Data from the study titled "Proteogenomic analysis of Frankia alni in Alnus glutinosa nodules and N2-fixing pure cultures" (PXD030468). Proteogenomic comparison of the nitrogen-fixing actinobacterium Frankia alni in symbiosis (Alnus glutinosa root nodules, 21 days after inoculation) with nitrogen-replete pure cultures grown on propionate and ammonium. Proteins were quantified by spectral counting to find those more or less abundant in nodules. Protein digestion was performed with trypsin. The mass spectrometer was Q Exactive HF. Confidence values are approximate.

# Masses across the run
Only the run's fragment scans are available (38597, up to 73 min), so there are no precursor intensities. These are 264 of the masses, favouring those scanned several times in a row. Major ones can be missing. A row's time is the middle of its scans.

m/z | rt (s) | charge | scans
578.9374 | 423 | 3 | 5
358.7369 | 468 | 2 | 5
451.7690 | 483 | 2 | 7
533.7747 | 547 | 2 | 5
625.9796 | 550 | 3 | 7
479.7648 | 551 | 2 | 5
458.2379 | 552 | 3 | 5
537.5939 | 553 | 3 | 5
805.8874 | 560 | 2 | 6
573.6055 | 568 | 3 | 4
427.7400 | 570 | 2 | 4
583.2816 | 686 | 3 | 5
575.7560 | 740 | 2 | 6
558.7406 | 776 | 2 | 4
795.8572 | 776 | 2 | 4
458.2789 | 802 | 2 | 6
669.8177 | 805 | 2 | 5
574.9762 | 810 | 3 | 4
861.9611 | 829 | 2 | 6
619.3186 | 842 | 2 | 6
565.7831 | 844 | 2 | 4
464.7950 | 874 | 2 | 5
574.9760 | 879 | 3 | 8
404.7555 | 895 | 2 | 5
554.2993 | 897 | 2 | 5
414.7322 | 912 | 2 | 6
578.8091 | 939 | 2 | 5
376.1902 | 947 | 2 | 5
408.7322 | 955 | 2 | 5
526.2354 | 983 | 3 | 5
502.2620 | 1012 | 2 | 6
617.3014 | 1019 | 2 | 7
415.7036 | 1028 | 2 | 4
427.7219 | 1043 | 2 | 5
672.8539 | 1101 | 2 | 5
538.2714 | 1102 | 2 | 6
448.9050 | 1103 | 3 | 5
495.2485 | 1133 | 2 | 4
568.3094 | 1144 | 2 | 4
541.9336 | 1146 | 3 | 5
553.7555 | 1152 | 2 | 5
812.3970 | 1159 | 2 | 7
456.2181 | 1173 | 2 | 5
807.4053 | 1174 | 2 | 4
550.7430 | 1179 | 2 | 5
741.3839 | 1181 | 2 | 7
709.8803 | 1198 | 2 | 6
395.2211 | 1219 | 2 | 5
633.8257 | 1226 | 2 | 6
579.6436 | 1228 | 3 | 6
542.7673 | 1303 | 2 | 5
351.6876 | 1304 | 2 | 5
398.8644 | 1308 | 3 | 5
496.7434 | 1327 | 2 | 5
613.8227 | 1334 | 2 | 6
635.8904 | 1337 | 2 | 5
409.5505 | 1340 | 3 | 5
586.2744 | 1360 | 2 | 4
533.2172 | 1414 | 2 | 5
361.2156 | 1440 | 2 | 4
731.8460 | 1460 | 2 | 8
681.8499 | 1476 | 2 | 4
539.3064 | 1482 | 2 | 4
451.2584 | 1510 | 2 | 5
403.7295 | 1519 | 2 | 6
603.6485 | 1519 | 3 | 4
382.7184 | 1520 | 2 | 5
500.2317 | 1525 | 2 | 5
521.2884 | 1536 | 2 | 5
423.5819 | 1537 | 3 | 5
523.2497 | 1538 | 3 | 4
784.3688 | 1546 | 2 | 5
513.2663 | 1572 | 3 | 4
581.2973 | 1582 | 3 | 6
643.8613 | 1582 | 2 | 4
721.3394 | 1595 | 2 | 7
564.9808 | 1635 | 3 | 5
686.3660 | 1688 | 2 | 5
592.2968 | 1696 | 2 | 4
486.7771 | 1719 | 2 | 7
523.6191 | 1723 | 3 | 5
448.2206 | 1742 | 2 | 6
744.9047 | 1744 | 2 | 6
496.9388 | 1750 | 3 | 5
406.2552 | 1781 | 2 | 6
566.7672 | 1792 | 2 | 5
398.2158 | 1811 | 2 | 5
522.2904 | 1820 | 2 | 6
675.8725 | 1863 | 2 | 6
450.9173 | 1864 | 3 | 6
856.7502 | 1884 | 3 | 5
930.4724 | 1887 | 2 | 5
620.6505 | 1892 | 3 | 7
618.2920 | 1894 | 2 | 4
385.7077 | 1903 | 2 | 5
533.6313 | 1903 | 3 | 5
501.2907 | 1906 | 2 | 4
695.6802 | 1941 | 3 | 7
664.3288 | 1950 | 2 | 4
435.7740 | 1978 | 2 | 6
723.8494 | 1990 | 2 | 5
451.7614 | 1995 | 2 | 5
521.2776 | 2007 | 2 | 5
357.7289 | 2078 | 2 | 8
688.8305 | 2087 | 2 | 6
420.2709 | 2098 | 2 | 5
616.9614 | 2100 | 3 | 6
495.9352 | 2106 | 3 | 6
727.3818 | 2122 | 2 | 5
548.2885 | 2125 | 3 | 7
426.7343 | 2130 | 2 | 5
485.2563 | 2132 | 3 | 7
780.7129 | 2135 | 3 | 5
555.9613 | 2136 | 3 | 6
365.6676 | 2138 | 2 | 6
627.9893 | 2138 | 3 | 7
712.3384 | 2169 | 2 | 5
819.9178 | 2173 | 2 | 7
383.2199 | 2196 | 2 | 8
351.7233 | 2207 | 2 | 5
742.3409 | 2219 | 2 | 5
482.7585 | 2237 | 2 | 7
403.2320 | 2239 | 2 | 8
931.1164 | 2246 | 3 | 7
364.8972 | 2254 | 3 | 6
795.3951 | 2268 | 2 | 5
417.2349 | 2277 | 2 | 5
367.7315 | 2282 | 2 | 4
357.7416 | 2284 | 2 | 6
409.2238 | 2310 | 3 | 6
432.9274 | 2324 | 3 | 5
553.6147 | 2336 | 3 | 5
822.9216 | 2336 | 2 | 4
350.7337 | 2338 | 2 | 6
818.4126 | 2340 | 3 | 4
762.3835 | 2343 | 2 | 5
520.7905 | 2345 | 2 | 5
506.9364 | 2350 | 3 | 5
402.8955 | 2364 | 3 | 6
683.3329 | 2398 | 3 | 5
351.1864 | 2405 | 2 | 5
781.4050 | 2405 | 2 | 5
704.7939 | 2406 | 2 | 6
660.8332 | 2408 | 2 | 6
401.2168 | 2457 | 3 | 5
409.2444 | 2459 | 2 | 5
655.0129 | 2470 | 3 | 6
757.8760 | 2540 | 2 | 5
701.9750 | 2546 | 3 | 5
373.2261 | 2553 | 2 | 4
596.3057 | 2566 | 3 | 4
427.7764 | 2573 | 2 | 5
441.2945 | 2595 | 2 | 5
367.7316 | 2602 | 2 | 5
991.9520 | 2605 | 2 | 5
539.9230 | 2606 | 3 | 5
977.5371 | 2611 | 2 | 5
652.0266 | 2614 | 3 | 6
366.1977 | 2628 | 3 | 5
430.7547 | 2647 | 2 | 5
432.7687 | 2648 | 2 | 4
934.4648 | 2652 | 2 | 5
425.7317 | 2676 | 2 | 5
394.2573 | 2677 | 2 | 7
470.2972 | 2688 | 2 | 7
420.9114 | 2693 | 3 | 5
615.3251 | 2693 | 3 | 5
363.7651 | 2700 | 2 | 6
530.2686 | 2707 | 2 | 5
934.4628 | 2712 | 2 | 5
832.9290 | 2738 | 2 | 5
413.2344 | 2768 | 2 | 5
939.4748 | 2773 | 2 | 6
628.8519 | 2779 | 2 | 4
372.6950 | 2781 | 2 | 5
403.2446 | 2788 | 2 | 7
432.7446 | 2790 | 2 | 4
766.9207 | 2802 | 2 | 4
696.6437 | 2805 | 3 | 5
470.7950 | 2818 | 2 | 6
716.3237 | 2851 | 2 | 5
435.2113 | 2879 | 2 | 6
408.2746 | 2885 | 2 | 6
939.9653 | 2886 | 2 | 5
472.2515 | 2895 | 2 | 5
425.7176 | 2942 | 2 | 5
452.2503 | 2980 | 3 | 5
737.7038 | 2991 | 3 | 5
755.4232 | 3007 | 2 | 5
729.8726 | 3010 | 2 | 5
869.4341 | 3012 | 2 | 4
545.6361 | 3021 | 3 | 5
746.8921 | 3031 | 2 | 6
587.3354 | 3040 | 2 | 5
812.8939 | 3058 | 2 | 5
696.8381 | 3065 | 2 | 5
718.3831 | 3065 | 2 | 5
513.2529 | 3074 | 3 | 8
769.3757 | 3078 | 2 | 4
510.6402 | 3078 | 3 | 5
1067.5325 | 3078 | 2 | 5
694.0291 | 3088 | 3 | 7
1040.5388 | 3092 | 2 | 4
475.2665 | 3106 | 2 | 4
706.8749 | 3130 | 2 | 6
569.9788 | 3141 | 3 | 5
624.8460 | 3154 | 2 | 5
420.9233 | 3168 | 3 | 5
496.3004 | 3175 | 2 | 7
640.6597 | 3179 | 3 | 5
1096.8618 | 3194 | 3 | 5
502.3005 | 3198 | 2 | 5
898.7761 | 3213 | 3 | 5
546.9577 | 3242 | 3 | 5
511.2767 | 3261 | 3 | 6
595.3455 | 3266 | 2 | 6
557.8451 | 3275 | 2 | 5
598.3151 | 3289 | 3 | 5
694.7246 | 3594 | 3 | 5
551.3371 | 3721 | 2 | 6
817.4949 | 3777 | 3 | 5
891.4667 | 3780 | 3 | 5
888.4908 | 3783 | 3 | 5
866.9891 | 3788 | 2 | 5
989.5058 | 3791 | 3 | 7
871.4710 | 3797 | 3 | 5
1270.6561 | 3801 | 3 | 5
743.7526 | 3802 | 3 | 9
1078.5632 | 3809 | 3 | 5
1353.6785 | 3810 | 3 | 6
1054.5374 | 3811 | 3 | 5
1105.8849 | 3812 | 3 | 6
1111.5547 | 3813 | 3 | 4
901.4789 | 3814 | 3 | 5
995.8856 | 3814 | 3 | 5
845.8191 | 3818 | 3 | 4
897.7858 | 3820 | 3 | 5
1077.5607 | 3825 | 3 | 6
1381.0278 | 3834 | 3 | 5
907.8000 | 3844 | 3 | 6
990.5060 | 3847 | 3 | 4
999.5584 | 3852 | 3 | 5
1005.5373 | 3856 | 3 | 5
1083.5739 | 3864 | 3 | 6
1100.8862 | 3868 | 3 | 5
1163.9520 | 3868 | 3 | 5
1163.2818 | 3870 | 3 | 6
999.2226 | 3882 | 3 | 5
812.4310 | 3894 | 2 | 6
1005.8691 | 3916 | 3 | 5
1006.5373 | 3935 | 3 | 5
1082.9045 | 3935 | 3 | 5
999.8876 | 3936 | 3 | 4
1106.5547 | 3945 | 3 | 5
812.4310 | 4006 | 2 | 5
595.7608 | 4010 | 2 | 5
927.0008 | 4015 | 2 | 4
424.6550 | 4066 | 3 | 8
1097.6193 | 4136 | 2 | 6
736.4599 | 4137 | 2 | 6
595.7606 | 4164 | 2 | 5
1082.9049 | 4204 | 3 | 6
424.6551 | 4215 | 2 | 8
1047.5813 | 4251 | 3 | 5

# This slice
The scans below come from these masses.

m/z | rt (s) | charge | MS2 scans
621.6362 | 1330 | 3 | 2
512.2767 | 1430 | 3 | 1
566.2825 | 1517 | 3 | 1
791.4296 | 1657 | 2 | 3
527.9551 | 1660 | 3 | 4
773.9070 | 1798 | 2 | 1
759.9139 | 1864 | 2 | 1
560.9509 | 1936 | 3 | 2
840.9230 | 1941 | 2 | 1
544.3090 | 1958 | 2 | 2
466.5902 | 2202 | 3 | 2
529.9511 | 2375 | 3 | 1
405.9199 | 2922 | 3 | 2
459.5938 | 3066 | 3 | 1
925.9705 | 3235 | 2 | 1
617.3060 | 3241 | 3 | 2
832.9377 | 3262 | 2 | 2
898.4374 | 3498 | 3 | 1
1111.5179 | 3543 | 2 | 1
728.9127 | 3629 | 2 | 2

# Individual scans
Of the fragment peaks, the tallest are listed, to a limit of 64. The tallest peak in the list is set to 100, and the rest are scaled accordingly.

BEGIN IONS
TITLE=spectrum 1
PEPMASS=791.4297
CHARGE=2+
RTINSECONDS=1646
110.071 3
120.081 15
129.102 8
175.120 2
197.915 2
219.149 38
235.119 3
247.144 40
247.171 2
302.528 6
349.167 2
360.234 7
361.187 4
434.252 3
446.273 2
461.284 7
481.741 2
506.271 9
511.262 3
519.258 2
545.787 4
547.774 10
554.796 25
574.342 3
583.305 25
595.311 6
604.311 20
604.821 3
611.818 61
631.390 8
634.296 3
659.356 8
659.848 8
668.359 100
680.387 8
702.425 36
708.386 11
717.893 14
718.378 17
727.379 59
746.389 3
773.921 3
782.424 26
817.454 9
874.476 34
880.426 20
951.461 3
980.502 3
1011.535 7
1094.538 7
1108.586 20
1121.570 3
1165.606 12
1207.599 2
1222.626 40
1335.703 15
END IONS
Likeliest peptide: FVIGGPHGDAGLTGRK
Conf.: secure, 99%
Competing matches: none
Assigned peaks: {"110.071": "Imm-H", "120.081": "Imm-F", "129.102": "y1-H2O", "219.149": "a2", "235.119": "PH internal", "247.144": "b2", "360.234": "b3", "461.284": "y4", "506.271": "y10²⁺", "545.787": "y11-H2O²⁺", "554.796": "y11²⁺", "583.305": "y12²⁺", "611.818": "b13²⁺", "631.390": "y6", "659.356": "y14-H2O²⁺", "659.848": "y14-NH3²⁺", "668.359": "y14²⁺", "680.387": "a7", "702.425": "y7", "708.386": "b7", "717.893": "y15²⁺", "718.378": "b15²⁺", "782.424": "precursor-H2O²⁺", "817.454": "y8", "874.476": "y9", "880.426": "b9", "951.461": "b10", "1011.535": "y10", "1108.586": "y11", "1121.570": "b12", "1165.606": "y12", "1222.626": "b13", "1335.703": "y14"}

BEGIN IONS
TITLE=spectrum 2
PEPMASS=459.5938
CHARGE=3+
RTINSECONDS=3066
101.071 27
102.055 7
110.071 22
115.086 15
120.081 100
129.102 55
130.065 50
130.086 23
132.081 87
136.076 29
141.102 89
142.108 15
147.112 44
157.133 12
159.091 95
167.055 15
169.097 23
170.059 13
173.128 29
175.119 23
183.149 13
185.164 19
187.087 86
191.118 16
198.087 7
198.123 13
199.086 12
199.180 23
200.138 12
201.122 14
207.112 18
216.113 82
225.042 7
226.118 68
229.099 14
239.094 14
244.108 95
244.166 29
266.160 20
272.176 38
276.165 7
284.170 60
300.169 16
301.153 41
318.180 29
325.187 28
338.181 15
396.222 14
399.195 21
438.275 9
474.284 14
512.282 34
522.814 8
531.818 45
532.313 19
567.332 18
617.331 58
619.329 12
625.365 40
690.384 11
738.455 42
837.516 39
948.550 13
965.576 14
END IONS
Likeliest peptide: GWAPQVLILDHK
Conf.: secure, 99%
Competing matches: none
Assigned peaks: {"101.071": "Imm-Q", "110.071": "Imm-H", "129.102": "y1-H2O", "130.086": "y1-NH3", "147.112": "y1", "159.091": "Imm-W", "216.113": "a2", "244.108": "b2", "266.160": "y2-H2O", "284.170": "y2", "325.187": "PQV internal", "396.222": "APQV internal", "399.195": "y3", "474.284": "y8-H2O²⁺", "512.282": "y4", "522.814": "y9-H2O²⁺", "531.818": "y9²⁺", "567.332": "y10²⁺", "625.365": "y5", "738.455": "y6", "837.516": "y7", "948.550": "y8-NH3", "965.576": "y8"}

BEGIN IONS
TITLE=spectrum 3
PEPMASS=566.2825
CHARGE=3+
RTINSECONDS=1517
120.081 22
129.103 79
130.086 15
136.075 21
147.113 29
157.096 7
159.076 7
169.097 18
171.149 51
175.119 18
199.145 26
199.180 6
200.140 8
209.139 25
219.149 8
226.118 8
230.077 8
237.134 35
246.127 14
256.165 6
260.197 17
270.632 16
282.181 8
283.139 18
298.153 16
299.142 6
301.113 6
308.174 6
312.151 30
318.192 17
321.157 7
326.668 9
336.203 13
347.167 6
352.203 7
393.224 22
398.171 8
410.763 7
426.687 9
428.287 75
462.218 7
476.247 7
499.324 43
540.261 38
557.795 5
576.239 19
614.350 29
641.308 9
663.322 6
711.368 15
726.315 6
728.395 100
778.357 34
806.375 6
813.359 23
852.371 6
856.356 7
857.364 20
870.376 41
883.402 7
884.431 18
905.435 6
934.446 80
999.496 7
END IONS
Likeliest peptide: HVVGM(+15.99)TGDGVNDAPALK
Conf.: secure, 99%
Competing matches: none
Assigned peaks: {"129.103": "y1-H2O", "130.086": "y1-NH3", "147.113": "y1", "157.096": "VG internal", "159.076": "TG internal", "169.097": "AP internal", "171.149": "VV-CO internal", "199.145": "VV internal", "209.139": "a2", "230.077": "ND internal", "237.134": "b2", "256.165": "VVG internal", "260.197": "y2", "270.632": "b5²⁺", "282.181": "PAL internal", "301.113": "NDA internal", "312.151": "b6-H2O²⁺", "318.192": "b3-H2O", "321.157": "b6²⁺", "336.203": "b3", "393.224": "b4", "398.171": "b8-H2O²⁺", "426.687": "b9-H2O²⁺", "428.287": "y4", "499.324": "y5", "540.261": "b5", "614.350": "y6", "641.308": "b6", "711.368": "y7-NH3", "728.395": "y7", "806.375": "b9-CH4SO", "813.359": "b8", "852.371": "b9-H2O", "870.376": "b9"}

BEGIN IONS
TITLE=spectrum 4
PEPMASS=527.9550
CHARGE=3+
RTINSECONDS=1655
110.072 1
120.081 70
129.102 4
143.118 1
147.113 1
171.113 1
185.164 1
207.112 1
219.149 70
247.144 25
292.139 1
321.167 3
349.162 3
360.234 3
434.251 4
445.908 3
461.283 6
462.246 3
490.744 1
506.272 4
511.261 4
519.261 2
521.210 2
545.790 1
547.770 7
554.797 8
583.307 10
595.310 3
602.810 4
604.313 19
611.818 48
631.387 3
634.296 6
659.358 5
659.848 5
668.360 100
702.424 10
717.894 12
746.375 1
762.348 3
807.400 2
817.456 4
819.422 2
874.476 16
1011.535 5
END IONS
Same neutral mass as scan 1, at another charge and at about the same time. Shared peaks include that scan's y8, y9, y10, y10²⁺, y11²⁺, y12²⁺, y14²⁺ and y15²⁺.
Likeliest peptide: FVIGGPHGDAGLTGRK
Conf.: secure, 99%
Competing matches: none
Assigned peaks: {"110.072": "Imm-H", "120.081": "Imm-F", "129.102": "y1-H2O", "143.118": "IG-CO internal", "147.113": "y1", "171.113": "IG internal", "219.149": "a2", "247.144": "b2", "292.139": "GPH internal", "349.162": "GGPH internal", "445.908": "y14³⁺", "461.283": "y4", "506.272": "y10²⁺", "545.790": "y11-H2O²⁺", "554.797": "y11²⁺", "583.307": "y12²⁺", "602.810": "b13-H2O²⁺", "611.818": "b13²⁺", "631.387": "y6", "659.358": "y14-H2O²⁺", "659.848": "y14-NH3²⁺", "668.360": "y14²⁺", "702.424": "y7", "717.894": "y15²⁺", "817.456": "y8", "874.476": "y9", "1011.535": "y10"}

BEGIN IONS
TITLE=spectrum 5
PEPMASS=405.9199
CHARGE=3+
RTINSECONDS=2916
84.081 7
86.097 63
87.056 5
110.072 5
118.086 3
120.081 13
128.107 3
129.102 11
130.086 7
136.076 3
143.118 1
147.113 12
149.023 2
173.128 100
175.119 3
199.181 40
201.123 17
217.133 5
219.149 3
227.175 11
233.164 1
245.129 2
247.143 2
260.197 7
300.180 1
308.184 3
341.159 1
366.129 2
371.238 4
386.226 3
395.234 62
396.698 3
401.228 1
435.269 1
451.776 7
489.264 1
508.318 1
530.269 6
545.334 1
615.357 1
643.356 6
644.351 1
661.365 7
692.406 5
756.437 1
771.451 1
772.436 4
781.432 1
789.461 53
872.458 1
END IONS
Likeliest peptide: SLLIPFREIK
Conf.: secure, 99%
Competing matches: none
Assigned peaks: {"84.081": "Imm-K-NH3", "86.097": "Imm-L/I", "120.081": "Imm-F", "129.102": "y1-H2O", "130.086": "y1-NH3", "147.113": "y1", "173.128": "a2", "199.181": "LL-CO internal", "201.123": "b2", "217.133": "PF-CO internal", "227.175": "LL internal", "245.129": "PF internal", "260.197": "y2", "386.226": "y6-H2O²⁺", "395.234": "y6²⁺", "401.228": "PFR internal", "451.776": "y7²⁺", "508.318": "y8²⁺", "530.269": "PFRE internal", "643.356": "PFREI internal", "692.406": "y5", "771.451": "y6-H2O", "772.436": "y6-NH3", "789.461": "y6"}

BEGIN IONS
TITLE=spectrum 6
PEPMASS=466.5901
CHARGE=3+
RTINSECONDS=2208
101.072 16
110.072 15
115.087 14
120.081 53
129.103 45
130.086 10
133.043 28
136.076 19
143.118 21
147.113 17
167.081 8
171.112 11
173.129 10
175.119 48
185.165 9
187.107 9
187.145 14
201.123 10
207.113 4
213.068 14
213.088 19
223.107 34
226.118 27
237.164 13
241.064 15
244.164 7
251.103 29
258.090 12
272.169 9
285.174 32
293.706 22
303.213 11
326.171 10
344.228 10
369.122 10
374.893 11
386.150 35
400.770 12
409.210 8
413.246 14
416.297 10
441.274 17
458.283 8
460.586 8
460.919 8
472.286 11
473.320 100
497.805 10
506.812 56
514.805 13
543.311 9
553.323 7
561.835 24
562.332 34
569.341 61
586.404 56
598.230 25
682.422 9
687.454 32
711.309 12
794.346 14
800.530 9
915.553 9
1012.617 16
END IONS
Likeliest peptide: C(+57.02)PQPDLTLGLKR
Conf.: secure, 99%
Competing matches: none
Assigned peaks: {"101.072": "Imm-Q", "133.043": "a1", "143.118": "LG-CO internal", "171.112": "LG internal", "175.119": "y1", "213.088": "PD internal", "226.118": "PQ internal", "237.164": "y4²⁺", "258.090": "b2", "293.706": "y5²⁺", "303.213": "y2", "326.171": "PDL internal", "344.228": "y6²⁺", "369.122": "b3-NH3", "386.150": "b3", "400.770": "y7²⁺", "413.246": "y11³⁺", "416.297": "y3", "458.283": "y8²⁺", "460.586": "precursor-H2O³⁺", "460.919": "precursor-NH3³⁺", "473.320": "y4", "497.805": "y9-H2O²⁺", "506.812": "y9²⁺", "561.835": "y10-H2O²⁺", "562.332": "y10-NH3²⁺", "586.404": "y5", "598.230": "b5", "687.454": "y6", "711.309": "b6", "794.346": "b7-H2O", "800.530": "y7", "915.553": "y8", "1012.617": "y9"}

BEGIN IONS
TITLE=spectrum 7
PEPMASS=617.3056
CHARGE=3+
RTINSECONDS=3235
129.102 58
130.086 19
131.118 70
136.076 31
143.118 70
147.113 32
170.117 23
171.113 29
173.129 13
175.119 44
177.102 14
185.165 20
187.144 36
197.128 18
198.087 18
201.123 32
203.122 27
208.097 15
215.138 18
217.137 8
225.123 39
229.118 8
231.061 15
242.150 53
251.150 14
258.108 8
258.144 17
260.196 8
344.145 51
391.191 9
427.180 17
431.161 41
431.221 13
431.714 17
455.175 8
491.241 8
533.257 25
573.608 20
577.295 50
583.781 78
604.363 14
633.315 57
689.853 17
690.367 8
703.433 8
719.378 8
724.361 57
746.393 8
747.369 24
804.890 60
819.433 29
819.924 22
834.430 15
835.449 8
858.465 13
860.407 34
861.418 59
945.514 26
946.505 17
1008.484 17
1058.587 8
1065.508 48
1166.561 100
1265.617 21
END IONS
Likeliest peptide: LQDDIVTGFHFSVSER
Conf.: secure, 99%
Competing matches: none
Assigned peaks: {"173.129": "VT-CO internal", "175.119": "y1", "201.123": "VT internal", "225.123": "b2-NH3", "229.118": "DI internal", "231.061": "DD internal", "242.150": "b2", "258.144": "VTG internal", "344.145": "DDI internal", "391.191": "y3", "455.175": "b4-NH3", "533.257": "y9²⁺", "577.295": "y5", "583.781": "y10²⁺", "633.315": "y11²⁺", "689.853": "y12²⁺", "724.361": "y6", "747.369": "y13²⁺", "804.890": "y14²⁺", "860.407": "y15-NH3²⁺", "861.418": "y7", "1008.484": "y8", "1065.508": "y9", "1166.561": "y10", "1265.617": "y11"}

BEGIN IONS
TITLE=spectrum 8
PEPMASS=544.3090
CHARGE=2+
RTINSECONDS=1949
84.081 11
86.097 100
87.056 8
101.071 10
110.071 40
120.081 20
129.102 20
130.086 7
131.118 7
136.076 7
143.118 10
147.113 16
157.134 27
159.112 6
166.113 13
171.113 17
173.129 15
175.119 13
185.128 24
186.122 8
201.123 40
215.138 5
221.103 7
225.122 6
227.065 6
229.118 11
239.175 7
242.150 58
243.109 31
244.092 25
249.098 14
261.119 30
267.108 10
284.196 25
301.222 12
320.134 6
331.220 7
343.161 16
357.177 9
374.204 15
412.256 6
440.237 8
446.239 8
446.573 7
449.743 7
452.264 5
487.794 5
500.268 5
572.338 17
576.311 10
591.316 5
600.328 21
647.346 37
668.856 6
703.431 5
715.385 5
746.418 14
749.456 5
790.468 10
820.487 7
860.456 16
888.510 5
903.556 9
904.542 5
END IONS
Likeliest peptide: unknown

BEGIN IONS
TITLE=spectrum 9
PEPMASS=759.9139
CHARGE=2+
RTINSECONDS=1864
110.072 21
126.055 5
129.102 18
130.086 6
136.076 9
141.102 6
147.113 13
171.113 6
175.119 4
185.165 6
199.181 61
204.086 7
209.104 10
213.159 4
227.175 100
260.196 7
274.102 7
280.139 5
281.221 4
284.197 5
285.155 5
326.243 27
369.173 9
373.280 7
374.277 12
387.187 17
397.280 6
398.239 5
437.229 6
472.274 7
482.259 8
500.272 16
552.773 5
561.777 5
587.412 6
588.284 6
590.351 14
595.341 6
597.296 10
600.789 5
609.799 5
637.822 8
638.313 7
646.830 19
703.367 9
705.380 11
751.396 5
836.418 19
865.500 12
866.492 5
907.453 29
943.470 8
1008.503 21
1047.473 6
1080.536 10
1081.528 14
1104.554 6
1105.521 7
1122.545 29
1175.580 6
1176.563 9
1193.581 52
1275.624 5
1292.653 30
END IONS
Likeliest peptide: ILVANTAMDTDKVK
Conf.: secure, 99%
Competing matches: none
Assigned peaks: {"129.102": "y1-H2O", "130.086": "y1-NH3", "147.113": "y1", "171.113": "VA internal", "185.165": "LV-CO internal", "199.181": "a2", "213.159": "LV internal", "227.175": "b2", "284.197": "LVA internal", "285.155": "VAN internal", "326.243": "b3", "374.277": "y3", "397.280": "b4", "398.239": "LVAN internal", "472.274": "y4-NH3", "552.773": "y10-H2O²⁺", "561.777": "y10²⁺", "588.284": "y11-H2O²⁺", "590.351": "y5", "595.341": "b6-NH3", "597.296": "y11²⁺", "637.822": "y12-H2O²⁺", "638.313": "y12-NH3²⁺", "646.830": "y12²⁺", "703.367": "y13²⁺", "705.380": "y6", "751.396": "precursor-NH3²⁺", "836.418": "y7", "907.453": "y8", "1008.503": "y9", "1105.521": "y10-NH3", "1122.545": "y10", "1175.580": "y11-H2O", "1176.563": "y11-NH3", "1193.581": "y11", "1275.624": "y12-NH3", "1292.653": "y12"}

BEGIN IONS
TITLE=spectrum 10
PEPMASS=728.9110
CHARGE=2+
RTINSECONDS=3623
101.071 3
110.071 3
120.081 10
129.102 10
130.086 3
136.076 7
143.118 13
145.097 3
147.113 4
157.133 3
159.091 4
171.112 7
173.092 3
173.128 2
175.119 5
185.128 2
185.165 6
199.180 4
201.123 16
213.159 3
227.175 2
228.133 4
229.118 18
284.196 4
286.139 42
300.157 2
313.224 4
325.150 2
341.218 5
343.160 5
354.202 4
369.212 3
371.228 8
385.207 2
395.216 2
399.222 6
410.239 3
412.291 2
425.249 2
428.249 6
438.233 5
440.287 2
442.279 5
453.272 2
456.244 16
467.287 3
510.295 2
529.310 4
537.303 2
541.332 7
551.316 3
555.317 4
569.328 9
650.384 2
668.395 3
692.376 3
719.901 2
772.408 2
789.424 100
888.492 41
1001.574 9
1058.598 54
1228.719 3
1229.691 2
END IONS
Likeliest peptide: unidentified

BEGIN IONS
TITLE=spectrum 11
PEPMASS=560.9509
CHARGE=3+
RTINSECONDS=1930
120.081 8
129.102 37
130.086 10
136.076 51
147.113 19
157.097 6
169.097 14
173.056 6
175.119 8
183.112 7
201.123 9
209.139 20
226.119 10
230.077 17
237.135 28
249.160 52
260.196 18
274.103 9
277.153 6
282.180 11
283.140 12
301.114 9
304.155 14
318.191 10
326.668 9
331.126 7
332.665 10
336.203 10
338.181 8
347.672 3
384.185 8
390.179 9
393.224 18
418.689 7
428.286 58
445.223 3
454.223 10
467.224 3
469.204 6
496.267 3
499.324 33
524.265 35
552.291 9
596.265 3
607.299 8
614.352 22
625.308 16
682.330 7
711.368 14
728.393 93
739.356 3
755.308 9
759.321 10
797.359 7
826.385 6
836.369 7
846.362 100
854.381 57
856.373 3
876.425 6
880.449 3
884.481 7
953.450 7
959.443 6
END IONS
Against scan 3, the neutral mass is about 15.99 Da lighter. Shared peaks include that scan's b3, b4, y1, y2, y4, y5, y6 and y7. Shifted by that mass: that scan's b5 to 524.265, b6 to 625.308, b8 to 797.359, b9 to 854.381.
Likeliest peptide: HVVGMTGDGVNDAPALK
Conf.: secure, 99%
Competing matches: none
Assigned peaks: {"129.102": "y1-H2O", "130.086": "y1-NH3", "147.113": "y1", "157.097": "VG internal", "169.097": "AP internal", "173.056": "GD internal", "209.139": "a2", "230.077": "ND internal", "237.135": "b2", "260.196": "y2", "274.103": "TGD internal", "282.180": "PAL internal", "301.114": "NDA internal", "304.155": "b6-H2O²⁺", "318.191": "b3-H2O", "331.126": "TGDG internal", "332.665": "b7-H2O²⁺", "336.203": "b3", "390.179": "b8-H2O²⁺", "393.224": "b4", "418.689": "b9-H2O²⁺", "428.286": "y4", "496.267": "a5", "499.324": "y5", "524.265": "b5", "607.299": "b6-H2O", "614.352": "y6", "625.308": "b6", "682.330": "b7", "711.368": "y7-NH3", "728.393": "y7", "797.359": "b8", "826.385": "a9", "836.369": "b9-H2O", "854.381": "b9", "884.481": "y9", "953.450": "b10"}

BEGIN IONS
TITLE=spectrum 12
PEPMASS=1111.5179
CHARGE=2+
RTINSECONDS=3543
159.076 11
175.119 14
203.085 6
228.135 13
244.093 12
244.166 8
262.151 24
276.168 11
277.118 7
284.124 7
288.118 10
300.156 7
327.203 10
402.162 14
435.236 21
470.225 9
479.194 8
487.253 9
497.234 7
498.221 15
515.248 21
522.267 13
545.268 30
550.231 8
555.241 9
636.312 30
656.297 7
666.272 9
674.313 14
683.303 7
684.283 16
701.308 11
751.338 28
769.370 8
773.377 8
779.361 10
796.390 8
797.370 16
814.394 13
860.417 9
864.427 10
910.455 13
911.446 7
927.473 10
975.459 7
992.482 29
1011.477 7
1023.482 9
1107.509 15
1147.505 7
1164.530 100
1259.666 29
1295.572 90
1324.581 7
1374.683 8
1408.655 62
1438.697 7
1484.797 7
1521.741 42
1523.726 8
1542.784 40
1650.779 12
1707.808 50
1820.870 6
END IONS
Likeliest peptide: SAENLGELLMGDQIDNSPYR
Conf.: uncertain, 45%
Competing matches: SAENLGEILMGDQIDNSPYR - uncertain, 45%
Assigned peaks (first sequence): {"159.076": "b2", "175.119": "y1", "228.135": "NL internal", "244.093": "EN internal", "288.118": "b3", "300.156": "LGE internal", "402.162": "b4", "435.236": "y3", "487.253": "a5", "497.234": "b5-H2O", "498.221": "b5-NH3", "515.248": "b5", "522.267": "y4", "555.241": "b6-NH3", "636.312": "y5", "683.303": "b7-H2O", "684.283": "b7-NH3", "701.308": "b7", "751.338": "y6", "796.390": "b8-H2O", "797.370": "b8-NH3", "814.394": "b8", "864.427": "y7", "910.455": "b9-NH3", "927.473": "b9", "975.459": "y8-NH3", "992.482": "y8", "1023.482": "y18-H2O²⁺", "1107.509": "y9", "1147.505": "y10-NH3", "1164.530": "y10", "1295.572": "y11", "1408.655": "y12", "1521.741": "y13", "1650.779": "y14", "1707.808": "y15", "1820.870": "y16"}

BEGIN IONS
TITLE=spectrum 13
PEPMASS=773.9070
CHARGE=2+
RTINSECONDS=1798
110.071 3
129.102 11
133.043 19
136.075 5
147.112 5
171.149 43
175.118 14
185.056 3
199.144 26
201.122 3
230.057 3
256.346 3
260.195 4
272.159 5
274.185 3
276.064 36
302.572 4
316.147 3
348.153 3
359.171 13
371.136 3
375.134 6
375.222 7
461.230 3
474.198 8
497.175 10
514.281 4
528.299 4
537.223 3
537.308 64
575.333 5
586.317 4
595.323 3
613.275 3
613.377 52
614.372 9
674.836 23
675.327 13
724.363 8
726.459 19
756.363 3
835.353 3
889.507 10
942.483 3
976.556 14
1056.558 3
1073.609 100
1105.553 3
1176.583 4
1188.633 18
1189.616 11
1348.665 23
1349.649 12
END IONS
Likeliest peptide: VVC(+57.02)DPSYLPNKVR
Conf.: secure, 99%
Competing matches: none
Assigned peaks: {"133.043": "Imm-C(cam)", "136.075": "Imm-Y", "171.149": "a2", "175.118": "y1", "199.144": "b2", "274.185": "y2", "276.064": "C(+57.02)D internal", "348.153": "PSY internal", "359.171": "b3", "375.134": "VC(+57.02)D internal", "474.198": "b4", "528.299": "y9-H2O²⁺", "537.308": "y9²⁺", "613.377": "y5", "674.836": "y11²⁺", "724.363": "y12²⁺", "726.459": "y6", "976.556": "y8", "1073.609": "y9", "1188.633": "y10", "1348.665": "y11"}

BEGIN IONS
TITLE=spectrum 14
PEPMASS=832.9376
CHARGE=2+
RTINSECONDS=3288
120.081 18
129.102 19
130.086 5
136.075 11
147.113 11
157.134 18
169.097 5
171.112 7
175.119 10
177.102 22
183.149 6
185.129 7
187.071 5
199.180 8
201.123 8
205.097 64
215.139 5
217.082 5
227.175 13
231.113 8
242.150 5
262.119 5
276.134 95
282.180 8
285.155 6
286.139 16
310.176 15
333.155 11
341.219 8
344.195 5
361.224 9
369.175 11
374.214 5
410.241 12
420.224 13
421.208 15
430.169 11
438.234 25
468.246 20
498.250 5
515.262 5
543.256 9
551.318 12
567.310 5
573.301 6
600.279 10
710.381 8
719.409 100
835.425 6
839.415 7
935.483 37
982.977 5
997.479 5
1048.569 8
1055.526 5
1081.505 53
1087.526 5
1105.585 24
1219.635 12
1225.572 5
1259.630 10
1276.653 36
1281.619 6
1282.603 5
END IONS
Likeliest peptide: GFAIGNGLTDPAIQYK
Conf.: secure, 99%
Competing matches: none
Assigned peaks: {"120.081": "Imm-F", "129.102": "y1-H2O", "130.086": "y1-NH3", "136.075": "Imm-Y", "147.113": "y1", "157.134": "AI-CO internal", "169.097": "PA internal", "171.112": "IG internal", "177.102": "a2", "185.129": "AI internal", "205.097": "b2", "215.139": "LT internal", "217.082": "TD internal", "242.150": "IQ internal", "276.134": "b3", "282.180": "PAI internal", "285.155": "IGN internal", "310.176": "y2", "410.241": "PAIQ internal", "420.224": "y3-H2O", "421.208": "y3-NH3", "438.234": "y3", "468.246": "y8²⁺", "543.256": "b6-NH3", "551.318": "y4", "573.301": "PAIQY internal", "600.279": "b7-NH3", "719.409": "y6", "935.483": "y8", "1048.569": "y9", "1105.585": "y10", "1219.635": "y11", "1259.630": "y12-NH3", "1276.653": "y12"}

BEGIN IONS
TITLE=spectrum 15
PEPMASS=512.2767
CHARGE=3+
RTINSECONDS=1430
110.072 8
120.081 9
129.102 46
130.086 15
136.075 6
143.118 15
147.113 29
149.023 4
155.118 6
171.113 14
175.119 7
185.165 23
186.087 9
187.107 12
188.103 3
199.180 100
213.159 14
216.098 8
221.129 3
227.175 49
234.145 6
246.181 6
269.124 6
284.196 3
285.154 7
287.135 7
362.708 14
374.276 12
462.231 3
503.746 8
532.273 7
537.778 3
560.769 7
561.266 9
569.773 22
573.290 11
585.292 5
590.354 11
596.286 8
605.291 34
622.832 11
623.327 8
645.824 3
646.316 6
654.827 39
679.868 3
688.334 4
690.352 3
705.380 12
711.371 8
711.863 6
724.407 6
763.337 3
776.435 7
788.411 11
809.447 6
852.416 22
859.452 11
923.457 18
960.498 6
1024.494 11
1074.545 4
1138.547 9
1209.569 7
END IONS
Relative to scan 9, this peptide measures about 16.00 Da heavier. The peaks in common include that scan's b2, y1, y3, y5 and y6. Moved by the same mass, divided by the ion's charge: scan 9's y7 to 852.416, y8 to 923.457, y9 to 1024.494, y10 to 1138.547, y10²⁺ to 569.773.
Likeliest peptide: ILVANTAM(+15.99)DTDKVK
Conf.: secure, 99%
Competing matches: none
Assigned peaks: {"129.102": "y1-H2O", "130.086": "y1-NH3", "143.118": "VA-CO internal", "147.113": "y1", "171.113": "VA internal", "185.165": "LV-CO internal", "186.087": "AN internal", "188.103": "NT-CO internal", "199.180": "a2", "213.159": "LV internal", "216.098": "NT internal", "227.175": "b2", "246.181": "y2", "269.124": "ANT-H2O internal", "284.196": "LVA internal", "285.154": "VAN internal", "287.135": "ANT internal", "374.276": "y3", "462.231": "y8²⁺", "503.746": "y9-H2O²⁺", "537.778": "y10-CH4SO²⁺", "560.769": "y10-H2O²⁺", "561.266": "y10-NH3²⁺", "569.773": "y10²⁺", "573.290": "y11-CH4SO²⁺", "590.354": "y5", "596.286": "y11-H2O²⁺", "605.291": "y11²⁺", "622.832": "y12-CH4SO²⁺", "645.824": "y12-H2O²⁺", "646.316": "y12-NH3²⁺", "654.827": "y12²⁺", "705.380": "y6", "711.371": "y13²⁺", "788.411": "y7-CH4SO", "852.416": "y7", "859.452": "y8-CH4SO", "923.457": "y8", "960.498": "y9-CH4SO", "1024.494": "y9", "1074.545": "y10-CH4SO", "1138.547": "y10", "1209.569": "y11"}

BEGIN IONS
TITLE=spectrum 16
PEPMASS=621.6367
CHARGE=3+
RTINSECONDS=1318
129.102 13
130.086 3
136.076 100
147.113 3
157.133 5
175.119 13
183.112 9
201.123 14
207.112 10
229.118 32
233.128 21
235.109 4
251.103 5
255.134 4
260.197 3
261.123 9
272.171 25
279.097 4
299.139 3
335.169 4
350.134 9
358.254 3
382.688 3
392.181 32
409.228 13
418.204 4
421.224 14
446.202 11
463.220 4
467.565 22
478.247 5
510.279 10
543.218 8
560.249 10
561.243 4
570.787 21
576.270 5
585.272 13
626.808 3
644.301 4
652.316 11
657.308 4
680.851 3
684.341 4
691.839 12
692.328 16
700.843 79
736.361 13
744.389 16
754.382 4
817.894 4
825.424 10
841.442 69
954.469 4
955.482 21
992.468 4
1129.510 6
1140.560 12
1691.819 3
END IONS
Likeliest peptide: IDYAPYGQNPPHTHPR
Conf.: secure, 99%
Competing matches: none
Assigned peaks: {"136.076": "Imm-Y", "175.119": "y1", "201.123": "a2", "207.112": "YA-CO internal", "229.118": "b2", "233.128": "PY-CO internal", "235.109": "YA internal", "251.103": "DY-CO internal", "261.123": "PY internal", "272.171": "y2", "279.097": "DY internal", "350.134": "DYA internal", "392.181": "b3", "409.228": "y3", "421.224": "y7²⁺", "446.202": "PYGQ internal", "463.220": "b4", "478.247": "y8²⁺", "510.279": "y4", "560.249": "PYGQN internal", "570.787": "y10²⁺", "652.316": "y11²⁺", "691.839": "y12-H2O²⁺", "692.328": "y12-NH3²⁺", "700.843": "y12²⁺", "736.361": "y13²⁺", "744.389": "y6", "817.894": "y14²⁺", "841.442": "y7", "955.482": "y8", "1140.560": "y10"}

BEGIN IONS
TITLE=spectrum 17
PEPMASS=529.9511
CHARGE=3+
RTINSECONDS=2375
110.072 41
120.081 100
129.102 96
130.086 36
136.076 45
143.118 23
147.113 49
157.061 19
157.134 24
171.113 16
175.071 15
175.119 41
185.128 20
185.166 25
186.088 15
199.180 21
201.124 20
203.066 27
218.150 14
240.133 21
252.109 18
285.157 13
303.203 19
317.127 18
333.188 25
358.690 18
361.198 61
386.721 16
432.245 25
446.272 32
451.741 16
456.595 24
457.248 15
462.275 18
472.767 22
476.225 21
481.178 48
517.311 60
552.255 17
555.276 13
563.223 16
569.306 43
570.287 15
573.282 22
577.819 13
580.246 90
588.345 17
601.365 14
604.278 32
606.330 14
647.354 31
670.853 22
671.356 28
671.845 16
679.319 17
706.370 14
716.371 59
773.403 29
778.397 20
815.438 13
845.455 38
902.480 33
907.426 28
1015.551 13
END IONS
Likeliest peptide: SDEKLLSVFHEGVK
Conf.: secure, 99%
Competing matches: none
Assigned peaks: {"110.072": "Imm-H", "120.081": "Imm-F", "129.102": "y1-H2O", "130.086": "y1-NH3", "147.113": "y1", "175.071": "a2", "203.066": "b2", "285.157": "y5²⁺", "303.203": "y3", "358.690": "y6²⁺", "432.245": "y4", "451.741": "y8²⁺", "555.276": "b5-H2O", "569.306": "y5", "570.287": "b10-NH3²⁺", "573.282": "b5", "671.845": "b12²⁺", "716.371": "y6", "773.403": "b7", "815.438": "y7", "902.480": "y8", "1015.551": "y9"}

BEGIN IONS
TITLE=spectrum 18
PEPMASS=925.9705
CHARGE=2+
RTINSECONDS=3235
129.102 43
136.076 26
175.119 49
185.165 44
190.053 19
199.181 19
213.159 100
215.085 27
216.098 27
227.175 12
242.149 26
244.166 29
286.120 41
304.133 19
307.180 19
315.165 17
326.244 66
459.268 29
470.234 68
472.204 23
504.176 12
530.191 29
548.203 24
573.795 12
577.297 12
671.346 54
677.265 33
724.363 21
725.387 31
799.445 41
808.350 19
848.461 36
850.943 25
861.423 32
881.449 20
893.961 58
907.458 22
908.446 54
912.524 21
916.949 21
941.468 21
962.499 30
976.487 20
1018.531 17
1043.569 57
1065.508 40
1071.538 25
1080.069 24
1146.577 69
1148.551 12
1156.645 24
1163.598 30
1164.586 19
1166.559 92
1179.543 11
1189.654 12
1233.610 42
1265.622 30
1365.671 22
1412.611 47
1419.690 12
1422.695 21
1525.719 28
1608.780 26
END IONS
Likeliest peptide: LQDDIVTGFHFSVSER isolated at M+1
Conf.: probable, 90%
Competing matches: none
Assigned peaks: {"175.119": "y1", "242.149": "b2", "472.204": "b4", "577.297": "y5", "724.363": "y6", "861.423": "y7", "916.949": "precursor-NH3²⁺", "1065.508": "y9", "1148.551": "y10-H2O", "1166.559": "y10", "1265.622": "y11", "1608.780": "y14"}

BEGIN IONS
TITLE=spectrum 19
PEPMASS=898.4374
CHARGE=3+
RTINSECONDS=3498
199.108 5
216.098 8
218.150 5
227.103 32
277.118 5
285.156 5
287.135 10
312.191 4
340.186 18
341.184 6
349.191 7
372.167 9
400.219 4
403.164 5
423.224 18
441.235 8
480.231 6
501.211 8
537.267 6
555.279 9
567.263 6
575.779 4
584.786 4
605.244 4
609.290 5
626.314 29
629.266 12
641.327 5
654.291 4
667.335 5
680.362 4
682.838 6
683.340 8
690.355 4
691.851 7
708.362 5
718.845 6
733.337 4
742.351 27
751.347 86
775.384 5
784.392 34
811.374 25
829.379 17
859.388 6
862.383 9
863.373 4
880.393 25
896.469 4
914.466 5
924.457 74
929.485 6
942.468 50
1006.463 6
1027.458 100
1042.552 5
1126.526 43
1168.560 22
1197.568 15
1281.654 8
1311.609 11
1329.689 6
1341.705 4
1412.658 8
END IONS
Likeliest peptide: no reliable match

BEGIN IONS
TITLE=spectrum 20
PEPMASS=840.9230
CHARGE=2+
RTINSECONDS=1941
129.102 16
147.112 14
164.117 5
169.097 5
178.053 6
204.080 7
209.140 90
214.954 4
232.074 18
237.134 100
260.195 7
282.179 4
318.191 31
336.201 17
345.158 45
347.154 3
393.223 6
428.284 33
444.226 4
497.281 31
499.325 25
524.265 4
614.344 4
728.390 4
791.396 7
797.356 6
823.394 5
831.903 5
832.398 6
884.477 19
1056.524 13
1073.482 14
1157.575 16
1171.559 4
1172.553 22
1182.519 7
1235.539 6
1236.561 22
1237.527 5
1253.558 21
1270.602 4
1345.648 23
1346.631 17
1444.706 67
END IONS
Same neutral mass as scan 11, in a different charge state and at about the same time. The peaks in common include scan 11's b8, y1, y2, y4, y5, y6, y7 and y9.
Likeliest peptide: HVVGMTGDGVNDAPALK
Conf.: secure, 99%
Competing matches: none
Assigned peaks: {"129.102": "y1-H2O", "147.112": "y1", "169.097": "AP internal", "209.140": "a2", "237.134": "b2", "260.195": "y2", "282.179": "PAL internal", "318.191": "b3-H2O", "336.201": "b3", "393.223": "b4", "428.284": "y4", "499.325": "y5", "524.265": "b5", "614.344": "y6", "728.390": "y7", "797.356": "b8", "831.903": "precursor-H2O²⁺", "832.398": "precursor-NH3²⁺", "884.477": "y9", "1056.524": "y11", "1157.575": "y12", "1182.519": "b12", "1235.539": "b13-H2O", "1253.558": "b13", "1270.602": "y13-H2O", "1345.648": "y14", "1444.706": "y15"}

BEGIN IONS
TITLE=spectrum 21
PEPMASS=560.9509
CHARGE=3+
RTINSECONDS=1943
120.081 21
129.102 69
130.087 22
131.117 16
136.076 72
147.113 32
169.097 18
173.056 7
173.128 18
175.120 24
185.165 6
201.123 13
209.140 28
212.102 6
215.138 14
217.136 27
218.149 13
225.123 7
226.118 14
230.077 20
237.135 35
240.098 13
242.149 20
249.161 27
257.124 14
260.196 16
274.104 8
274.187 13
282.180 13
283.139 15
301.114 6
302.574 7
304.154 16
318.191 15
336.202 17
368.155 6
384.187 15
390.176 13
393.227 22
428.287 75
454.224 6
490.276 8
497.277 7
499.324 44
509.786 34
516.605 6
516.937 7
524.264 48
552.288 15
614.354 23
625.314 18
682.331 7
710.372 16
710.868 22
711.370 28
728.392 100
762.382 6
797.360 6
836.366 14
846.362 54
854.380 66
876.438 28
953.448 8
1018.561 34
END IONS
Same precursor as scan 11 and at about the same time. Recurring here: that scan's b9, b10, y1, y2, y4, y5, y6 and y7.
Likeliest peptide: HVVGMTGDGVNDAPALK
Conf.: secure, 99%
Competing matches: none
Assigned peaks: {"129.102": "y1-H2O", "130.087": "y1-NH3", "147.113": "y1", "169.097": "AP internal", "173.056": "GD internal", "209.140": "a2", "230.077": "ND internal", "237.135": "b2", "260.196": "y2", "274.104": "TGD internal", "282.180": "PAL internal", "301.114": "NDA internal", "304.154": "b6-H2O²⁺", "318.191": "b3-H2O", "336.202": "b3", "390.176": "b8-H2O²⁺", "393.227": "b4", "428.287": "y4", "499.324": "y5", "524.264": "b5", "614.354": "y6", "625.314": "b6", "682.331": "b7", "711.370": "y7-NH3", "728.392": "y7", "797.360": "b8", "836.366": "b9-H2O", "854.380": "b9", "953.448": "b10"}

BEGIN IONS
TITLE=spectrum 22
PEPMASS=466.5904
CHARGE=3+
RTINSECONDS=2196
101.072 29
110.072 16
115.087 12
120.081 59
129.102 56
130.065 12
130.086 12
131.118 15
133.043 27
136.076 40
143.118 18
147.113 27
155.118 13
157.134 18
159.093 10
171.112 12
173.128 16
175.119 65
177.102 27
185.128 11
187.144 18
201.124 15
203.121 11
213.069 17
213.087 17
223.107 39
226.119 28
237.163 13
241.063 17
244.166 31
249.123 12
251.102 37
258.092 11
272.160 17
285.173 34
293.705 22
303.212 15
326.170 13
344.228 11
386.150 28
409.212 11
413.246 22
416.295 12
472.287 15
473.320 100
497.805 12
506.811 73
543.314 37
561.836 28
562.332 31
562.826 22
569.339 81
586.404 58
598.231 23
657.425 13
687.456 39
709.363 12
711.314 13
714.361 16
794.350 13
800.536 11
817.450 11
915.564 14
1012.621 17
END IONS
Same precursor as scan 6 and at about the same time. Recurring here: scan 6's y5²⁺, y6, y6²⁺, y7, y8, y9, y9²⁺ and y11³⁺.
Likeliest peptide: C(+57.02)PQPDLTLGLKR
Conf.: secure, 99%
Competing matches: none
Assigned peaks: {"101.072": "Imm-Q", "133.043": "a1", "143.118": "LG-CO internal", "171.112": "LG internal", "175.119": "y1", "213.087": "PD internal", "226.119": "PQ internal", "237.163": "y4²⁺", "258.092": "b2", "272.160": "TLG internal", "293.705": "y5²⁺", "303.212": "y2", "326.170": "PDL internal", "344.228": "y6²⁺", "386.150": "b3", "413.246": "y11³⁺", "416.295": "y3", "473.320": "y4", "497.805": "y9-H2O²⁺", "506.811": "y9²⁺", "561.836": "y10-H2O²⁺", "562.332": "y10-NH3²⁺", "586.404": "y5", "598.231": "b5", "687.456": "y6", "711.314": "b6", "794.350": "b7-H2O", "800.536": "y7", "915.564": "y8", "1012.621": "y9"}

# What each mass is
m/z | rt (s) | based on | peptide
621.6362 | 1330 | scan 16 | IDYAPYGQNPPHTHPR
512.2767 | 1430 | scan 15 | ILVANTAM(+15.99)DTDKVK
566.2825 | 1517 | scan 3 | HVVGM(+15.99)TGDGVNDAPALK
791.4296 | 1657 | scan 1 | FVIGGPHGDAGLTGRK
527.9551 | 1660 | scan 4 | FVIGGPHGDAGLTGRK
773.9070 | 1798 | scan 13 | VVC(+57.02)DPSYLPNKVR
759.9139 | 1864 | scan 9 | ILVANTAMDTDKVK
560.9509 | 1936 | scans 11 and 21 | HVVGMTGDGVNDAPALK
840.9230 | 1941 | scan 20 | HVVGMTGDGVNDAPALK
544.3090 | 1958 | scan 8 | no label
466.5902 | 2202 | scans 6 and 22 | C(+57.02)PQPDLTLGLKR
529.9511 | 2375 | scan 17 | SDEKLLSVFHEGVK
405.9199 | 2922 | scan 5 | SLLIPFREIK
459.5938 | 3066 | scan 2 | GWAPQVLILDHK
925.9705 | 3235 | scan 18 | LQDDIVTGFHFSVSER isolated at M+1
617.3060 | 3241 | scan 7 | LQDDIVTGFHFSVSER
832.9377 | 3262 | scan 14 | GFAIGNGLTDPAIQYK
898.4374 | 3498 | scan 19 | no label
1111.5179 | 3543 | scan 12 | SAENLGELLMGDQIDNSPYR (I or L uncertain)
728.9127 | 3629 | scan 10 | no label